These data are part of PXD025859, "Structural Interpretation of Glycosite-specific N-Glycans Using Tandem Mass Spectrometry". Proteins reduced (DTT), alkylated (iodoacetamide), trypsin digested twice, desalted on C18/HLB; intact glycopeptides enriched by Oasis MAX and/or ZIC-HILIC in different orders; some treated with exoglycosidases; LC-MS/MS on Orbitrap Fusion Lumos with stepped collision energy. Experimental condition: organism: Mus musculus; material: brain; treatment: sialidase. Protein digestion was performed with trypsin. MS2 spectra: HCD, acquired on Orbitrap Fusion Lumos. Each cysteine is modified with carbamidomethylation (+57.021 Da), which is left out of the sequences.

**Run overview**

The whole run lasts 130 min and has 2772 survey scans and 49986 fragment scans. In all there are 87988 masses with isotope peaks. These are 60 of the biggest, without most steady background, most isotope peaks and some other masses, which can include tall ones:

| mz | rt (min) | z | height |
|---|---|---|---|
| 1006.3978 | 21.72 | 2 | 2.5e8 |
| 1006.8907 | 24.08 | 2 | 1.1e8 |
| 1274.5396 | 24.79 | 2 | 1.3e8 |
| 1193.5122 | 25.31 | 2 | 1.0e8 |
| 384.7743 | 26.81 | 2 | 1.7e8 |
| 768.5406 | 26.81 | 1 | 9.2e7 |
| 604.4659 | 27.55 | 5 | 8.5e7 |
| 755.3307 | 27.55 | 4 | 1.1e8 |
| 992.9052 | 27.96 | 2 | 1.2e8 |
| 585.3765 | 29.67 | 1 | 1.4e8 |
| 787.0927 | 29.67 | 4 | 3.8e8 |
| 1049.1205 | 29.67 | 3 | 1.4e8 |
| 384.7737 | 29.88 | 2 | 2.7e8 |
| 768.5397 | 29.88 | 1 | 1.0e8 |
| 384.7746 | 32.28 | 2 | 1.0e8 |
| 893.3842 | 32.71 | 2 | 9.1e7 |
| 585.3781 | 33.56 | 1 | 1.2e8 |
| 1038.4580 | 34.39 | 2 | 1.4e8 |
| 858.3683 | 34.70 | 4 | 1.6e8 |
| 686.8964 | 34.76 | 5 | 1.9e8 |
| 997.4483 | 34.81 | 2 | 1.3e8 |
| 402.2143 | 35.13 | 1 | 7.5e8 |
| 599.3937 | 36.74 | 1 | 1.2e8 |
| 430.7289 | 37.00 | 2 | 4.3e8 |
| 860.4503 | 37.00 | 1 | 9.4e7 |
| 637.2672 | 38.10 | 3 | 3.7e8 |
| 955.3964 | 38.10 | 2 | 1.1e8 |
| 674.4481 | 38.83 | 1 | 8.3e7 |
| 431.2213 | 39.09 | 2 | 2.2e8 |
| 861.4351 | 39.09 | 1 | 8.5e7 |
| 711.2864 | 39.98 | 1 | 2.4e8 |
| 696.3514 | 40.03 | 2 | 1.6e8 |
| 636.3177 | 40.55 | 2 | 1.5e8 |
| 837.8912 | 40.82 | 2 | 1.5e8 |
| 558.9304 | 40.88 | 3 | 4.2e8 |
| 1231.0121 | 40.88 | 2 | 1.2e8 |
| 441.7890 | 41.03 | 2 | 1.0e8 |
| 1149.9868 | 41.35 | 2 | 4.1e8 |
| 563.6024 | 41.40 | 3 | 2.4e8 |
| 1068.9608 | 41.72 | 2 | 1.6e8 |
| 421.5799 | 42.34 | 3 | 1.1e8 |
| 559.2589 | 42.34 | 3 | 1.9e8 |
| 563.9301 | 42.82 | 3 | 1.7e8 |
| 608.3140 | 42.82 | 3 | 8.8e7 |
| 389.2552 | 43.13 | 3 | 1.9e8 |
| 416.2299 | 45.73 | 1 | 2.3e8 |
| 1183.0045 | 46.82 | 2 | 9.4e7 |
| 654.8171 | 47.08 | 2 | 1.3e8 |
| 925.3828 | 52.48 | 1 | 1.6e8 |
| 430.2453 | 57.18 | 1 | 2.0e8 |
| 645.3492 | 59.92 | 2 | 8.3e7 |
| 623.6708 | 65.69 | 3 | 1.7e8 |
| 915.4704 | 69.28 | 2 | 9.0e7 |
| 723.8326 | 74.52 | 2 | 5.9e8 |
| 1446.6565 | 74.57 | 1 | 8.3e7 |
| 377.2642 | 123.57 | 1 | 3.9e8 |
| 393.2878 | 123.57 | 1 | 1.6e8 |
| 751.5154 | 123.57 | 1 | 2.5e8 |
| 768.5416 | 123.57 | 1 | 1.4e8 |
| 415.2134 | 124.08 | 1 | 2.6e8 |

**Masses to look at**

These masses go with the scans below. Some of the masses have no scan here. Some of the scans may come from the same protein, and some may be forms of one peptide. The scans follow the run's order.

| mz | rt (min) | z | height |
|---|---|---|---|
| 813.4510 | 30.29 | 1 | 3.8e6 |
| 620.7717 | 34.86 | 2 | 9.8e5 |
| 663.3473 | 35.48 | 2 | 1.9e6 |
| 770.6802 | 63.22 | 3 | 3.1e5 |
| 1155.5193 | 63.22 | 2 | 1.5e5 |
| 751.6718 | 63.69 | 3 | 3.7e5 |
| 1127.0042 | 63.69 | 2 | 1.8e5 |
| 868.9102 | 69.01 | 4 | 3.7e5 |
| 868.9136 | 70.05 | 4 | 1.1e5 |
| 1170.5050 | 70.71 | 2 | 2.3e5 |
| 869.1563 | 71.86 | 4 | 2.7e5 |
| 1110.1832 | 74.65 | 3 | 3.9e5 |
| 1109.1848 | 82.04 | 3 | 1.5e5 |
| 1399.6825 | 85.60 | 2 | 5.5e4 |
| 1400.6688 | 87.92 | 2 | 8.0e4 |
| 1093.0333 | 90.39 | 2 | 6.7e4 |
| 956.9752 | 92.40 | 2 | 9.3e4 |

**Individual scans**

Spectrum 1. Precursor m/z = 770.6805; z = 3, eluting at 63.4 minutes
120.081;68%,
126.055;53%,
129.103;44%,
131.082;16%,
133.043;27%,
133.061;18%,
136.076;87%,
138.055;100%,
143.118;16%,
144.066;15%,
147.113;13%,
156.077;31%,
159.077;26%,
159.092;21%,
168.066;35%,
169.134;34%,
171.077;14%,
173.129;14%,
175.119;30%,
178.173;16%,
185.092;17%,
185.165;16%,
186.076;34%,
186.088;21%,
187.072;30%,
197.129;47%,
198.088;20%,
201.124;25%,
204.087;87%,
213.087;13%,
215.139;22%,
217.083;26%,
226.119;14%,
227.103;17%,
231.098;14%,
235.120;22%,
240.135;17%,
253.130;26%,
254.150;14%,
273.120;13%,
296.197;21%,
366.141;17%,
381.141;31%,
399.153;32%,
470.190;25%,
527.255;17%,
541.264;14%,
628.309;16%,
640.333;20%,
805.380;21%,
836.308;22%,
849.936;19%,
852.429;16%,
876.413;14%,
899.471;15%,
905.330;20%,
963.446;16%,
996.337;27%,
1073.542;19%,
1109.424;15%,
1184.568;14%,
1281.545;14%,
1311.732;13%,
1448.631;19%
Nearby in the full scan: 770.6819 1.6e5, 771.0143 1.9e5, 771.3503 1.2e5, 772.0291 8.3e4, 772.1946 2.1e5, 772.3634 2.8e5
Ions assigned:
y2: 133.061
y6: 527.255
y7: 628.309
y11: 1073.542
b7: 836.308
b8: 996.337
b9: 1109.424
y9-NH3: 852.429
y12-NH3: 1184.568
b2-H2O: 240.135
imm F: 120.081
imm C(cam): 133.043
Assignment: KESESCDCLQGFQLTHSLGGG, probability 90%
Protein: Tubulin beta-2A chain (Tubb2a, Q7TMM9) (or a close relative)

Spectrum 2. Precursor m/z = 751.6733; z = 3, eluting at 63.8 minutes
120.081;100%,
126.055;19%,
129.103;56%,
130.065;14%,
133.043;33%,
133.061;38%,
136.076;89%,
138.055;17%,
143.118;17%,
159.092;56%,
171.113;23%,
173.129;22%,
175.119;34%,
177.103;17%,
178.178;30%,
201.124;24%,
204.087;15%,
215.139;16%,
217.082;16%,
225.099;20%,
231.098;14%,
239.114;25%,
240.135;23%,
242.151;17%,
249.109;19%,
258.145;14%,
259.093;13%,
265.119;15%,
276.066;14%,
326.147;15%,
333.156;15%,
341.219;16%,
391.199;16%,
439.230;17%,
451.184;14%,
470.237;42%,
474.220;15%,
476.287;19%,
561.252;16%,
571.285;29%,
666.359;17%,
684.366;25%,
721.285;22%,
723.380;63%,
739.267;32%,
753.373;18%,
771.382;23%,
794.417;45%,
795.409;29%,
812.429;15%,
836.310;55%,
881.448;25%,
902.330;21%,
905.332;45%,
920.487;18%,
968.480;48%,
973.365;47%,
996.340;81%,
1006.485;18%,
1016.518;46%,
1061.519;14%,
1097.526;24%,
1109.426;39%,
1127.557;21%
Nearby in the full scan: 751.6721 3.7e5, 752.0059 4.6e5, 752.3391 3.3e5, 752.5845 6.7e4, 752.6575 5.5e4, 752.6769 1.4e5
Against scan 1, this peptide measures about 57.02 Da lighter. Shared peaks include that scan's b7, b8, b9 and y2. Shifted by that mass: that scan's y6 to 470.237 (y5 here), y7 to 571.285 (y6 here), y11 to 1016.518 (y10 here).
Ions assigned:
y2: 133.061
y5: 470.237
y6: 571.285
y7: 684.366
y8: 812.429
y10: 1016.518
b2: 258.145
b4: 474.220
b5: 561.252
b6: 721.285
b7: 836.310
b8: 996.340
b9: 1109.426
y7-H2O: 666.359
y8-H2O: 794.417
y11-NH3: 1127.557
b2-H2O: 240.135
THS internal: 326.147
QGF internal: 333.156
LTHS internal: 439.230
imm F: 120.081
imm C(cam): 133.043
Assignment: KESESCDCLQGFQLTHSLGG, probability 99%
Protein: Tubulin beta-2A chain (Tubb2a, Q7TMM9) (or a close relative)

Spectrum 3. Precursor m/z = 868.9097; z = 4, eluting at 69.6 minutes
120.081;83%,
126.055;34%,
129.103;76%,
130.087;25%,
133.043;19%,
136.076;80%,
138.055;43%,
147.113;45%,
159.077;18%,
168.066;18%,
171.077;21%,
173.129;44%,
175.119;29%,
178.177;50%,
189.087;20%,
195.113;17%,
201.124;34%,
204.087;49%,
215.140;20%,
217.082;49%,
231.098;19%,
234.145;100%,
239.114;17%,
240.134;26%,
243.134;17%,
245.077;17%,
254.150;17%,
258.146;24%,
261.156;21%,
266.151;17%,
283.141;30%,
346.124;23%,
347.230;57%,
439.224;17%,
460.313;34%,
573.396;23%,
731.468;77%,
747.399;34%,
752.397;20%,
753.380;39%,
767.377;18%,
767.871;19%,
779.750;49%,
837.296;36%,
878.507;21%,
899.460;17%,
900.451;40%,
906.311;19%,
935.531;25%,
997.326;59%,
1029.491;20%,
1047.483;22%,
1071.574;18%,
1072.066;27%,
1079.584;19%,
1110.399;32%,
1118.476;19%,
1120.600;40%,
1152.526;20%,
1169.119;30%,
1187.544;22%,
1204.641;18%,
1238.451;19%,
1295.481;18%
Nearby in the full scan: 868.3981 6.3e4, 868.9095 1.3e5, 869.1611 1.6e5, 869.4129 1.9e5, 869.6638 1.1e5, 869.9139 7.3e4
Ions assigned: none
Assignment: no reliable match

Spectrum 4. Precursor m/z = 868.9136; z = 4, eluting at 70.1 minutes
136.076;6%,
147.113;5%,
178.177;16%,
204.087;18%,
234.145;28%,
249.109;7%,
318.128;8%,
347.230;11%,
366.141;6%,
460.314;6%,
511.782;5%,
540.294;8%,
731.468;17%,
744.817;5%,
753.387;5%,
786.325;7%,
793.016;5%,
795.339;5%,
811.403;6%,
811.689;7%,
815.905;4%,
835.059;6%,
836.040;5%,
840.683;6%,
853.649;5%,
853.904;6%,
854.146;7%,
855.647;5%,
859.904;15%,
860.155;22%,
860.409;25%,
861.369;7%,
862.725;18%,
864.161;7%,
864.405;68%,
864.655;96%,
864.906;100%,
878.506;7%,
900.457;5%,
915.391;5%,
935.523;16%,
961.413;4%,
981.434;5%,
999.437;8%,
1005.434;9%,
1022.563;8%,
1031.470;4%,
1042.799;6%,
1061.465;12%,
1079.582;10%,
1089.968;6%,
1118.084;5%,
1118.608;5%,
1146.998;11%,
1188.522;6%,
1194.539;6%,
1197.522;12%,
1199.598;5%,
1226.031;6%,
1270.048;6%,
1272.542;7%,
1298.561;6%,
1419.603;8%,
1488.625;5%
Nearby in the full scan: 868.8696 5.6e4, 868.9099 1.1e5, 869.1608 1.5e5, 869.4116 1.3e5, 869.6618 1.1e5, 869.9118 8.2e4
Ions assigned:
y1: 147.113
y2: 234.145
y3: 347.230
y4: 460.314
y7: 731.468
y8: 878.506
y9: 935.523
y10: 1022.563
y10(2+): 511.782
y11: 1079.582
y11(2+): 540.294
y23(2+): 1118.084
b16(2+): 961.413
b18(2+): 1061.465
b19(2+): 1089.968
b21(2+): 1146.998
b22(2+): 1197.522
b23(2+): 1226.031
b30(3+): 1042.799
b22-H2O(2+): 1188.522
parent-H2O(4+): 864.405
parent-NH3(4+): 864.655
parent-NH3(4+) 13C: 864.906
Assignment: KESESCDCLQ(+0.98)GFQLTHSLGGGTGSGM(+15.99)GTLLISK, probability 65% / KESESCDCLQGFQ(+0.98)LTHSLGGGTGSGM(+15.99)GTLLISK, probability 15%
These differ only in where the modification sits.
Protein: Tubulin beta-2A chain (Tubb2a, Q7TMM9) (or a close relative), if the peptide is right

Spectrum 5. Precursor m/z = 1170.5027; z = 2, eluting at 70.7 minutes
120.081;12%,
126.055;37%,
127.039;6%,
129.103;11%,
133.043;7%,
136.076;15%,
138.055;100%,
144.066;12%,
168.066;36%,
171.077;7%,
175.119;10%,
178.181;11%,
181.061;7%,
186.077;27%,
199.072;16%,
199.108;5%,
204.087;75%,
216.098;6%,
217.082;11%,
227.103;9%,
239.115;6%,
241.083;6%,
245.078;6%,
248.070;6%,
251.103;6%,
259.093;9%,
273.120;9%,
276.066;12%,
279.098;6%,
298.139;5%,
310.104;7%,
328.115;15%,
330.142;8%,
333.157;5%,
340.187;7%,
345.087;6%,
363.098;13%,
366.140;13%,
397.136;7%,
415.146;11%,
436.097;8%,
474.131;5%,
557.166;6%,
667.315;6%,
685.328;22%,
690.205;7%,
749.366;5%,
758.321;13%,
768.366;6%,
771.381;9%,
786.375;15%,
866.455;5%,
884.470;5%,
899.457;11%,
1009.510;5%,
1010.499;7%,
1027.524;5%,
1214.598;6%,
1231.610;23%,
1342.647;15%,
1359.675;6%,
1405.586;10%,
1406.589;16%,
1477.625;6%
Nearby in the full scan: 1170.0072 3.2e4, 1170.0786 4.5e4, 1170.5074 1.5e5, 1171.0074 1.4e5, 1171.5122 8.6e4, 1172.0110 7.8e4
Ions assigned:
y8: 685.328
y9: 786.375
y10: 899.457
y11: 1027.524
y13: 1231.610
y14: 1359.675
b2: 217.082
y3-H2O: 216.098
y4-H2O: 273.120
y5-H2O: 330.142
y8-H2O: 667.315
y9-H2O: 768.366
y11-H2O: 1009.510
y11-NH3: 1010.499
y14-NH3: 1342.647
b2-H2O: 199.072
b3-H2O: 328.115
b4-H2O: 415.146
b6-H2O: 690.205
QGF internal: 333.157
SCD-H2O internal: 345.087
SCD internal: 363.098
CDC internal: 436.097
imm F: 120.081
imm C(cam): 133.043
Assignment: ESESCDCLQGFQLTHSLGGGTG, probability 90%
Protein: Tubulin beta-2A chain (Tubb2a, Q7TMM9) (or a close relative)

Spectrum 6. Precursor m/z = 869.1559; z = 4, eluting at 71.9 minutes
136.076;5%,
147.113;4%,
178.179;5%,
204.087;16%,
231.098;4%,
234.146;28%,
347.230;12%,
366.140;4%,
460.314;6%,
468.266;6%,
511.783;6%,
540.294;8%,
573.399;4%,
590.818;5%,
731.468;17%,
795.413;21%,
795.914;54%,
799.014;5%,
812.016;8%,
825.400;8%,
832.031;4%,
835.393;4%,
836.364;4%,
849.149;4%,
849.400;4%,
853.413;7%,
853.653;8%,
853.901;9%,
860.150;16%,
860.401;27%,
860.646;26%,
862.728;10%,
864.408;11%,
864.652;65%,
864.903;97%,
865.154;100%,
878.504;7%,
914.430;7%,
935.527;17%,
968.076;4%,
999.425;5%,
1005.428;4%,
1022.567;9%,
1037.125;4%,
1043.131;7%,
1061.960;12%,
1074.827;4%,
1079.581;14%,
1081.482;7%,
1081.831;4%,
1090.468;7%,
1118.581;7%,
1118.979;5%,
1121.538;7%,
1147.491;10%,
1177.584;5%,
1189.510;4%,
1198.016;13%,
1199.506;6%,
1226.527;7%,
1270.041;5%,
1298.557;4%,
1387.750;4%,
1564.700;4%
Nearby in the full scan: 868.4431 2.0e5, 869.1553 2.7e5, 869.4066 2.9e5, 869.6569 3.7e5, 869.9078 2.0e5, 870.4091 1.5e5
Ions assigned:
y1: 147.113
y2: 234.146
y3: 347.230
y4: 460.314
y5: 573.399
y7: 731.468
y8: 878.504
y9: 935.527
y9(2+): 468.266
y10: 1022.567
y10(2+): 511.783
y11: 1079.581
y11(2+): 540.294
y12(2+): 590.818
y23(2+): 1118.581
b18(2+): 1061.960
b19(2+): 1090.468
b20(2+): 1118.979
b21(2+): 1147.491
b22(2+): 1198.016
b22(3+): 799.014
b23(2+): 1226.527
b24(2+): 1270.041
b25(2+): 1298.557
b30(3+): 1043.131
b22-NH3(2+): 1189.510
parent-H2O(4+): 864.652
parent-NH3(4+): 864.903
parent-NH3(4+) 13C: 865.154
Assignment: KESESCDCLQ(+0.98)GFQ(+0.98)LTHSLGGGTGSGM(+15.99)GTLLISK, probability 85%
Protein: Tubulin beta-2A chain (Tubb2a, Q7TMM9) (or a close relative)

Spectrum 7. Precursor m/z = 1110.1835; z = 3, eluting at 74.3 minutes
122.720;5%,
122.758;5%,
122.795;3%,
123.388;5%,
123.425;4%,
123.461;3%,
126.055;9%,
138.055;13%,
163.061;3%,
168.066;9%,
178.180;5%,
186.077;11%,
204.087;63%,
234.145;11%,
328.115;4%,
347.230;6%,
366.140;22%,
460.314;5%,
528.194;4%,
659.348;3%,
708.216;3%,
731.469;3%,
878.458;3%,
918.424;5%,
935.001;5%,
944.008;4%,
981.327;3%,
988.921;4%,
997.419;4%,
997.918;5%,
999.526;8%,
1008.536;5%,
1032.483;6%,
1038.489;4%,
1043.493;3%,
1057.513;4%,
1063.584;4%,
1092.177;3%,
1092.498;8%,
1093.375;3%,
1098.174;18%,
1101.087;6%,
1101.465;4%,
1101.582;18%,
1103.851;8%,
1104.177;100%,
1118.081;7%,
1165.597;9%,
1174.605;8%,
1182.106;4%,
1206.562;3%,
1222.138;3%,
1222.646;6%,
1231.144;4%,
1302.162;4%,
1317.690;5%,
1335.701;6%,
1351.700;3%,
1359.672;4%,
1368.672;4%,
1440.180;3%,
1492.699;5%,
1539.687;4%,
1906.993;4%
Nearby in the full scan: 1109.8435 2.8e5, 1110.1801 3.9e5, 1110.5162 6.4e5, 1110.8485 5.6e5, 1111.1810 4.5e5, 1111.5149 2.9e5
Against scan 6, this peptide measures about 145.07 Da lighter. Shared peaks include that scan's y2, y3, y4 and y7.
Ions assigned:
y2: 234.145
y3: 347.230
y4: 460.314
y7: 731.469
y11: 1063.584
y15: 1335.701
y20(2+): 944.008
y21(2+): 1008.536
y24(2+): 1174.605
y25(2+): 1231.144
y27(2+): 1368.672
b6: 708.216
b8: 981.327
b17(2+): 997.419
y15-H2O: 1317.690
y15-H2O(2+): 659.348
y19-H2O(2+): 878.458
y20-H2O(2+): 935.001
y21-H2O(2+): 999.526
y24-H2O(2+): 1165.597
y25-H2O(2+): 1222.138
y26-H2O(2+): 1302.162
y27-H2O(2+): 1359.672
y28-NH3(2+): 1440.180
b3-H2O: 328.115
b30-NH3(2+): 1539.687
parent-H2O(3+): 1104.177
b17(2+) 13C: 997.918
y25-H2O(2+) 13C: 1222.646
Assignment: ESESCDCLQGFQ(+0.98)LTHSLGGGTGSGMGTLLISK, probability 70% / ESESCDCLQ(+0.98)GFQLTHSLGGGTGSGMGTLLISK, probability 20%
These differ only in where the modification sits.
Protein: Tubulin beta-2A chain (Tubb2a, Q7TMM9) (or a close relative)

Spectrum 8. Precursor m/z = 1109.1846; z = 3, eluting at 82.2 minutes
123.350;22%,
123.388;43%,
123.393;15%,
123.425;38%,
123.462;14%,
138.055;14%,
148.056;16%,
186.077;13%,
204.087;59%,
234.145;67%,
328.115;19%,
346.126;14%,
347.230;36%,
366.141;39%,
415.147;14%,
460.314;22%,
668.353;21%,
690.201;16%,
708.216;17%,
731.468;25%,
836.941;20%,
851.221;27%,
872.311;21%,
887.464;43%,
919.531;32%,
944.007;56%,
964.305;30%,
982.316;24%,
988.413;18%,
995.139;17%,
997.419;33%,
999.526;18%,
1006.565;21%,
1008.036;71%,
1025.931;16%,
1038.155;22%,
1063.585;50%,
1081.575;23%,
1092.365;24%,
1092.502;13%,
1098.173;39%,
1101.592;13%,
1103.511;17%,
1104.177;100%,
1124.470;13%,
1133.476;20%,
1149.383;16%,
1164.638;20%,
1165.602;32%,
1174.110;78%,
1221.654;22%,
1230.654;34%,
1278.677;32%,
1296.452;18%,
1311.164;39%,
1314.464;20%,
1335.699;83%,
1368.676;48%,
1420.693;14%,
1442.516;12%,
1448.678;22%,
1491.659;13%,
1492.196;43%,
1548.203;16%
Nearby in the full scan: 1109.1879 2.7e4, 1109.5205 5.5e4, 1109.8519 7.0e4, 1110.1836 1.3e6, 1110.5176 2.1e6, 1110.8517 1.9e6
Ions assigned:
y2: 234.145
y3: 347.230
y4: 460.314
y7: 731.468
y9: 919.531
y10: 1006.565
y11: 1063.585
y12: 1164.638
y13: 1221.654
y14: 1278.677
y15: 1335.699
y15(2+): 668.353
b3: 346.126
b6: 690.201
b3-H2O: 328.115
b4-H2O: 415.147
parent-NH3(3+): 1103.511
Assignment: ESESCD(-18.01)CLQGFQLTH(+15.99)SLGGGTGSGMGTLLISK, probability 40%
Protein: Tubulin beta-2A chain (Tubb2a, Q7TMM9) (or a close relative), if the peptide is right

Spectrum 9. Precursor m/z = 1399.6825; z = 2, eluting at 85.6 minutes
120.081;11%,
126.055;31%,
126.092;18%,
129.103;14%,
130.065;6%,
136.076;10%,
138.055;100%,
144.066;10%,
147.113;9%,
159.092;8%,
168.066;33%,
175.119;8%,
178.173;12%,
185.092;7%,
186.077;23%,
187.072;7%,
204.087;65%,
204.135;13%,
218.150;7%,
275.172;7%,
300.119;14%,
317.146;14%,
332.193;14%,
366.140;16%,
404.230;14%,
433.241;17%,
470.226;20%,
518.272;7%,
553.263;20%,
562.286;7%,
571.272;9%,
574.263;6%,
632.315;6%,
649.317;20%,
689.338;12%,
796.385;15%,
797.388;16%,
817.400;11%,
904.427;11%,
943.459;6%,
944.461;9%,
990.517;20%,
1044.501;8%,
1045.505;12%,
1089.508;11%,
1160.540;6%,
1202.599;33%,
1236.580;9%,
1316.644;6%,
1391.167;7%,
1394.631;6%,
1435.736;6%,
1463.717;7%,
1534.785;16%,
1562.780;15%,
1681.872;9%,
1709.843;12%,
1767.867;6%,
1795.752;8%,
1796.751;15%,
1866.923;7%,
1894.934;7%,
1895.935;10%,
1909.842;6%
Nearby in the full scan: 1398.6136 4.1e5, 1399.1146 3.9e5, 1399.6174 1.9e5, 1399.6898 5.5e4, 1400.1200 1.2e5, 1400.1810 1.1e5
Ions assigned:
y1: 147.113
y2: 218.150
y3: 404.230
y4: 518.272
y5: 632.315
y6: 689.338
y8: 817.400
y9: 904.427
y11: 1089.508
y12: 1236.580
b6: 574.263
b9: 990.517
b11: 1202.599
b12: 1316.644
b13: 1463.717
b14: 1562.780
b15: 1709.843
b17: 1894.934
y1-H2O: 129.103
a14: 1534.785
a17: 1866.923
parent-NH3(2+): 1391.167
imm F: 120.081
imm W: 159.092
b17 13C: 1895.935
Assignment: SGPFGQIFRPDNFVFGQSGAGNNWAK, probability 99%
Protein: Tubulin beta-2A chain (Tubb2a, Q7TMM9) (or a close relative)

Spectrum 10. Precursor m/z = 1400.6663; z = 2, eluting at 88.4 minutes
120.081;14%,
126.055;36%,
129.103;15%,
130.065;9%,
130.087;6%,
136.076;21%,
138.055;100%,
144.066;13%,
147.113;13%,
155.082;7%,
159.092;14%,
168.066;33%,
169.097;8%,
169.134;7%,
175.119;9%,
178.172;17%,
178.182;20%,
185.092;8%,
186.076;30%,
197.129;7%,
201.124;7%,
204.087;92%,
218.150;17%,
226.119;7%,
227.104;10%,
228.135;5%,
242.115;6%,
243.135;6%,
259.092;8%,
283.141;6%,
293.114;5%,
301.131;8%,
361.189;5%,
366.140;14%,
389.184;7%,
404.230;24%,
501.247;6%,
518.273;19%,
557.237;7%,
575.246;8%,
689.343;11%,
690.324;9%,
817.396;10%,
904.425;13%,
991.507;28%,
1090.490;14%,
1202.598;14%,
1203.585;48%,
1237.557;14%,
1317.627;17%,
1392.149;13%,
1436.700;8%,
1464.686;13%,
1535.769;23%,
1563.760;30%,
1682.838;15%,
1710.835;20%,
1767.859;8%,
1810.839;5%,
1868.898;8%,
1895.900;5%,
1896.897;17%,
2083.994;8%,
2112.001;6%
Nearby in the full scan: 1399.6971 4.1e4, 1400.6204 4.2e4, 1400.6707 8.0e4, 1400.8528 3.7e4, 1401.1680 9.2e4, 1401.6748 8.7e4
Relative to scan 9, this peptide measures about 1.97 Da heavier. Recurring here: scan 9's y1, y2, y3, y4, y6, y8 and y9. Shifted by that mass: that scan's b17 to 1896.897.
Ions assigned:
y1: 147.113
y2: 218.150
y3: 404.230
y4: 518.273
y6: 689.343
y8: 817.396
y9: 904.425
y11: 1090.490
y12: 1237.557
b3: 242.115
b4: 389.184
b6: 575.246
b9: 991.507
b11: 1203.585
b12: 1317.627
b13: 1464.686
b14: 1563.760
b15: 1710.835
b16: 1767.859
b17: 1896.897
b20: 2112.001
y1-H2O: 129.103
y1-NH3: 130.087
y2-NH3: 201.124
y4-NH3: 501.247
b6-H2O: 557.237
a4: 361.189
a13: 1436.700
a14: 1535.769
a15: 1682.838
a17: 1868.898
a20: 2083.994
parent-NH3(2+): 1392.149
GP internal: 155.082
Q(+0.98)I internal: 243.135
NW internal: 301.131
imm F: 120.081
imm W: 159.092
Assignment: SGPFGQ(+0.98)IFRPDNFVFGQ(+0.98)SGAGNNWAK, probability 95%
Protein: Tubulin beta-2A chain (Tubb2a, Q7TMM9) (or a close relative)

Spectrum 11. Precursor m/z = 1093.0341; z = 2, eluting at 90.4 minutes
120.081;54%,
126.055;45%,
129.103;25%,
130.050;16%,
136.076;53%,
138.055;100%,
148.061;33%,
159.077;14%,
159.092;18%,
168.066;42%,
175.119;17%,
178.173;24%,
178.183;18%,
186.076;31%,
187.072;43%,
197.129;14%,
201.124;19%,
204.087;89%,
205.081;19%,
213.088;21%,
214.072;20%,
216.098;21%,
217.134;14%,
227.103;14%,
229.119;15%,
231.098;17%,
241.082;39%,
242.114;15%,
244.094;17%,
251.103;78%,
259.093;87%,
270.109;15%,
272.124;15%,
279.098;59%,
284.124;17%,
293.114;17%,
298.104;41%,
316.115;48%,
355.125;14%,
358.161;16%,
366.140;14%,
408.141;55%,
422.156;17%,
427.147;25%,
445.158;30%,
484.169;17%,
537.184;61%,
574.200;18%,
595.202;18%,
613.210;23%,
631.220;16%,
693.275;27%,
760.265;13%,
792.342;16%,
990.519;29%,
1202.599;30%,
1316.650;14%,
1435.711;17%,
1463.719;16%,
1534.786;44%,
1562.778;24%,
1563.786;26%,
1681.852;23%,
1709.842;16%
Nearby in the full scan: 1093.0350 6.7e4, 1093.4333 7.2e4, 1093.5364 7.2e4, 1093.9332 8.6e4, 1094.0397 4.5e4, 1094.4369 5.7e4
Against scan 9, the neutral mass is about 613.30 Da lighter. The peaks in common include scan 9's b9, b11, b12, b13, b14 and b15.
Ions assigned:
b3: 242.114
b9: 990.519
b11: 1202.599
b12: 1316.650
b13: 1463.719
b14: 1562.778
b15: 1709.842
a13: 1435.711
a14: 1534.786
a15: 1681.852
imm F: 120.081
b14 13C: 1563.786
Assignment: SGPFGQIFRPDNFVFGQSGAG, probability 80%
Protein: Tubulin beta-2A chain (Tubb2a, Q7TMM9) (or a close relative), if the peptide is right

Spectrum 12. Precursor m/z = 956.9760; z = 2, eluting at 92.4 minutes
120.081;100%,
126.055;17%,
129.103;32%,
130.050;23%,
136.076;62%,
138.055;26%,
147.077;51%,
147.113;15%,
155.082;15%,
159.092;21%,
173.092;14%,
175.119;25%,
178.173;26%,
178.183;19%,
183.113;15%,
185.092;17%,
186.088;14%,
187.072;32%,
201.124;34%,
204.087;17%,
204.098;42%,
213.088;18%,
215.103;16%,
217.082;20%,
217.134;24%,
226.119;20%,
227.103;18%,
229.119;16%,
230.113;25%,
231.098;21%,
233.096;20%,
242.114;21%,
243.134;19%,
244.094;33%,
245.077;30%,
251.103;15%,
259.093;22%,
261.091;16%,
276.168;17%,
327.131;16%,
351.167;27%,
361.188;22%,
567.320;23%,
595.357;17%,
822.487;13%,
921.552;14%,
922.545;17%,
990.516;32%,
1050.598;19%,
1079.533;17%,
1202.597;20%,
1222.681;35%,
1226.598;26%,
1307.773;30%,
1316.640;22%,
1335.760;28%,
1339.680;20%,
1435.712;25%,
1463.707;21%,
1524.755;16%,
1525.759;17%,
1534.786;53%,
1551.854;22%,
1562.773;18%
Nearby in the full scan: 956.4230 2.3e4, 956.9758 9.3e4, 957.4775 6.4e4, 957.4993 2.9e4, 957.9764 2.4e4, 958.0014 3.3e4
Against scan 9, the neutral mass is about 885.41 Da lighter. Shared peaks include scan 9's b9, b11, b12, b13 and b14. Moved by the same mass: scan 9's y11 to 204.098 (y2 here), y12 to 351.167 (y3 here).
Ions assigned:
y1: 147.077
y2: 204.098
y3: 351.167
y9: 1079.533
y10: 1226.598
y11: 1339.680
y13: 1524.755
b3: 242.114
b9: 990.516
b11: 1202.597
b12: 1316.640
b13: 1463.707
b14: 1562.773
y1-NH3: 130.050
y2-H2O: 186.088
y2-NH3: 187.072
a13: 1435.712
a14: 1534.786
PDN internal: 327.131
NFV internal: 361.188
imm F: 120.081
y13 13C: 1525.759
Assignment: SGPFGQIFRPDNFVFGQ, probability 99%
Protein: Tubulin beta-2A chain (Tubb2a, Q7TMM9) (or a close relative)

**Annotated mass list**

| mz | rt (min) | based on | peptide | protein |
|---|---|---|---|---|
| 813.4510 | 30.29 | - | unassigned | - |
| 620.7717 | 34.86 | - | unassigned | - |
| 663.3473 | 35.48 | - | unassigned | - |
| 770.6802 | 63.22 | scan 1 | KESESCDCLQGFQLTHSLGGG | Tubb2a (or a close relative) |
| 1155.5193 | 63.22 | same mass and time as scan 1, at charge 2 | KESESCDCLQGFQLTHSLGGG | Tubb2a (or a close relative) |
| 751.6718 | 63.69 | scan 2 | KESESCDCLQGFQLTHSLGG | Tubb2a (or a close relative) |
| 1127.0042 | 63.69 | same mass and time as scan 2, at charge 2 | KESESCDCLQGFQLTHSLGG | Tubb2a (or a close relative) |
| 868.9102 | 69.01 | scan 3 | unassigned | - |
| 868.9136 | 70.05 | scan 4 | KESESCDCLQ(+0.98)GFQLTHSLGGGTGSGM(+15.99)GTLLISK (uncertain) | Tubb2a (or a close relative), if the peptide is right |
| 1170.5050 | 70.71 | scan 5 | ESESCDCLQGFQLTHSLGGGTG | Tubb2a (or a close relative) |
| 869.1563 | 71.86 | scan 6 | KESESCDCLQ(+0.98)GFQ(+0.98)LTHSLGGGTGSGM(+15.99)GTLLISK | Tubb2a (or a close relative) |
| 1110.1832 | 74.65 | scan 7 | ESESCDCLQGFQ(+0.98)LTHSLGGGTGSGMGTLLISK (site uncertain) | Tubb2a (or a close relative) |
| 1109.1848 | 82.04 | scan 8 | ESESCD(-18.01)CLQGFQLTH(+15.99)SLGGGTGSGMGTLLISK (only a guess) | Tubb2a (or a close relative), if the peptide is right |
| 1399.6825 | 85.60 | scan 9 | SGPFGQIFRPDNFVFGQSGAGNNWAK | Tubb2a (or a close relative) |
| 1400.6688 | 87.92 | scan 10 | SGPFGQ(+0.98)IFRPDNFVFGQ(+0.98)SGAGNNWAK | Tubb2a (or a close relative) |
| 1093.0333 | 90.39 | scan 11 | SGPFGQIFRPDNFVFGQSGAG (uncertain) | Tubb2a (or a close relative), if the peptide is right |
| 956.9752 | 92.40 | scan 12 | SGPFGQIFRPDNFVFGQ | Tubb2a (or a close relative) |

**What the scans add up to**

- Scans 1, 2, 5, 6, 7, 9, 10 and 12: 7 peptides of Tubulin beta-2A chain (Tubb2a, Q7TMM9). These scans cover residues 78-103 and 122-154 of its 445 residues. Each could also come from a close relative. Scans 4, 8 and 11 may belong here too.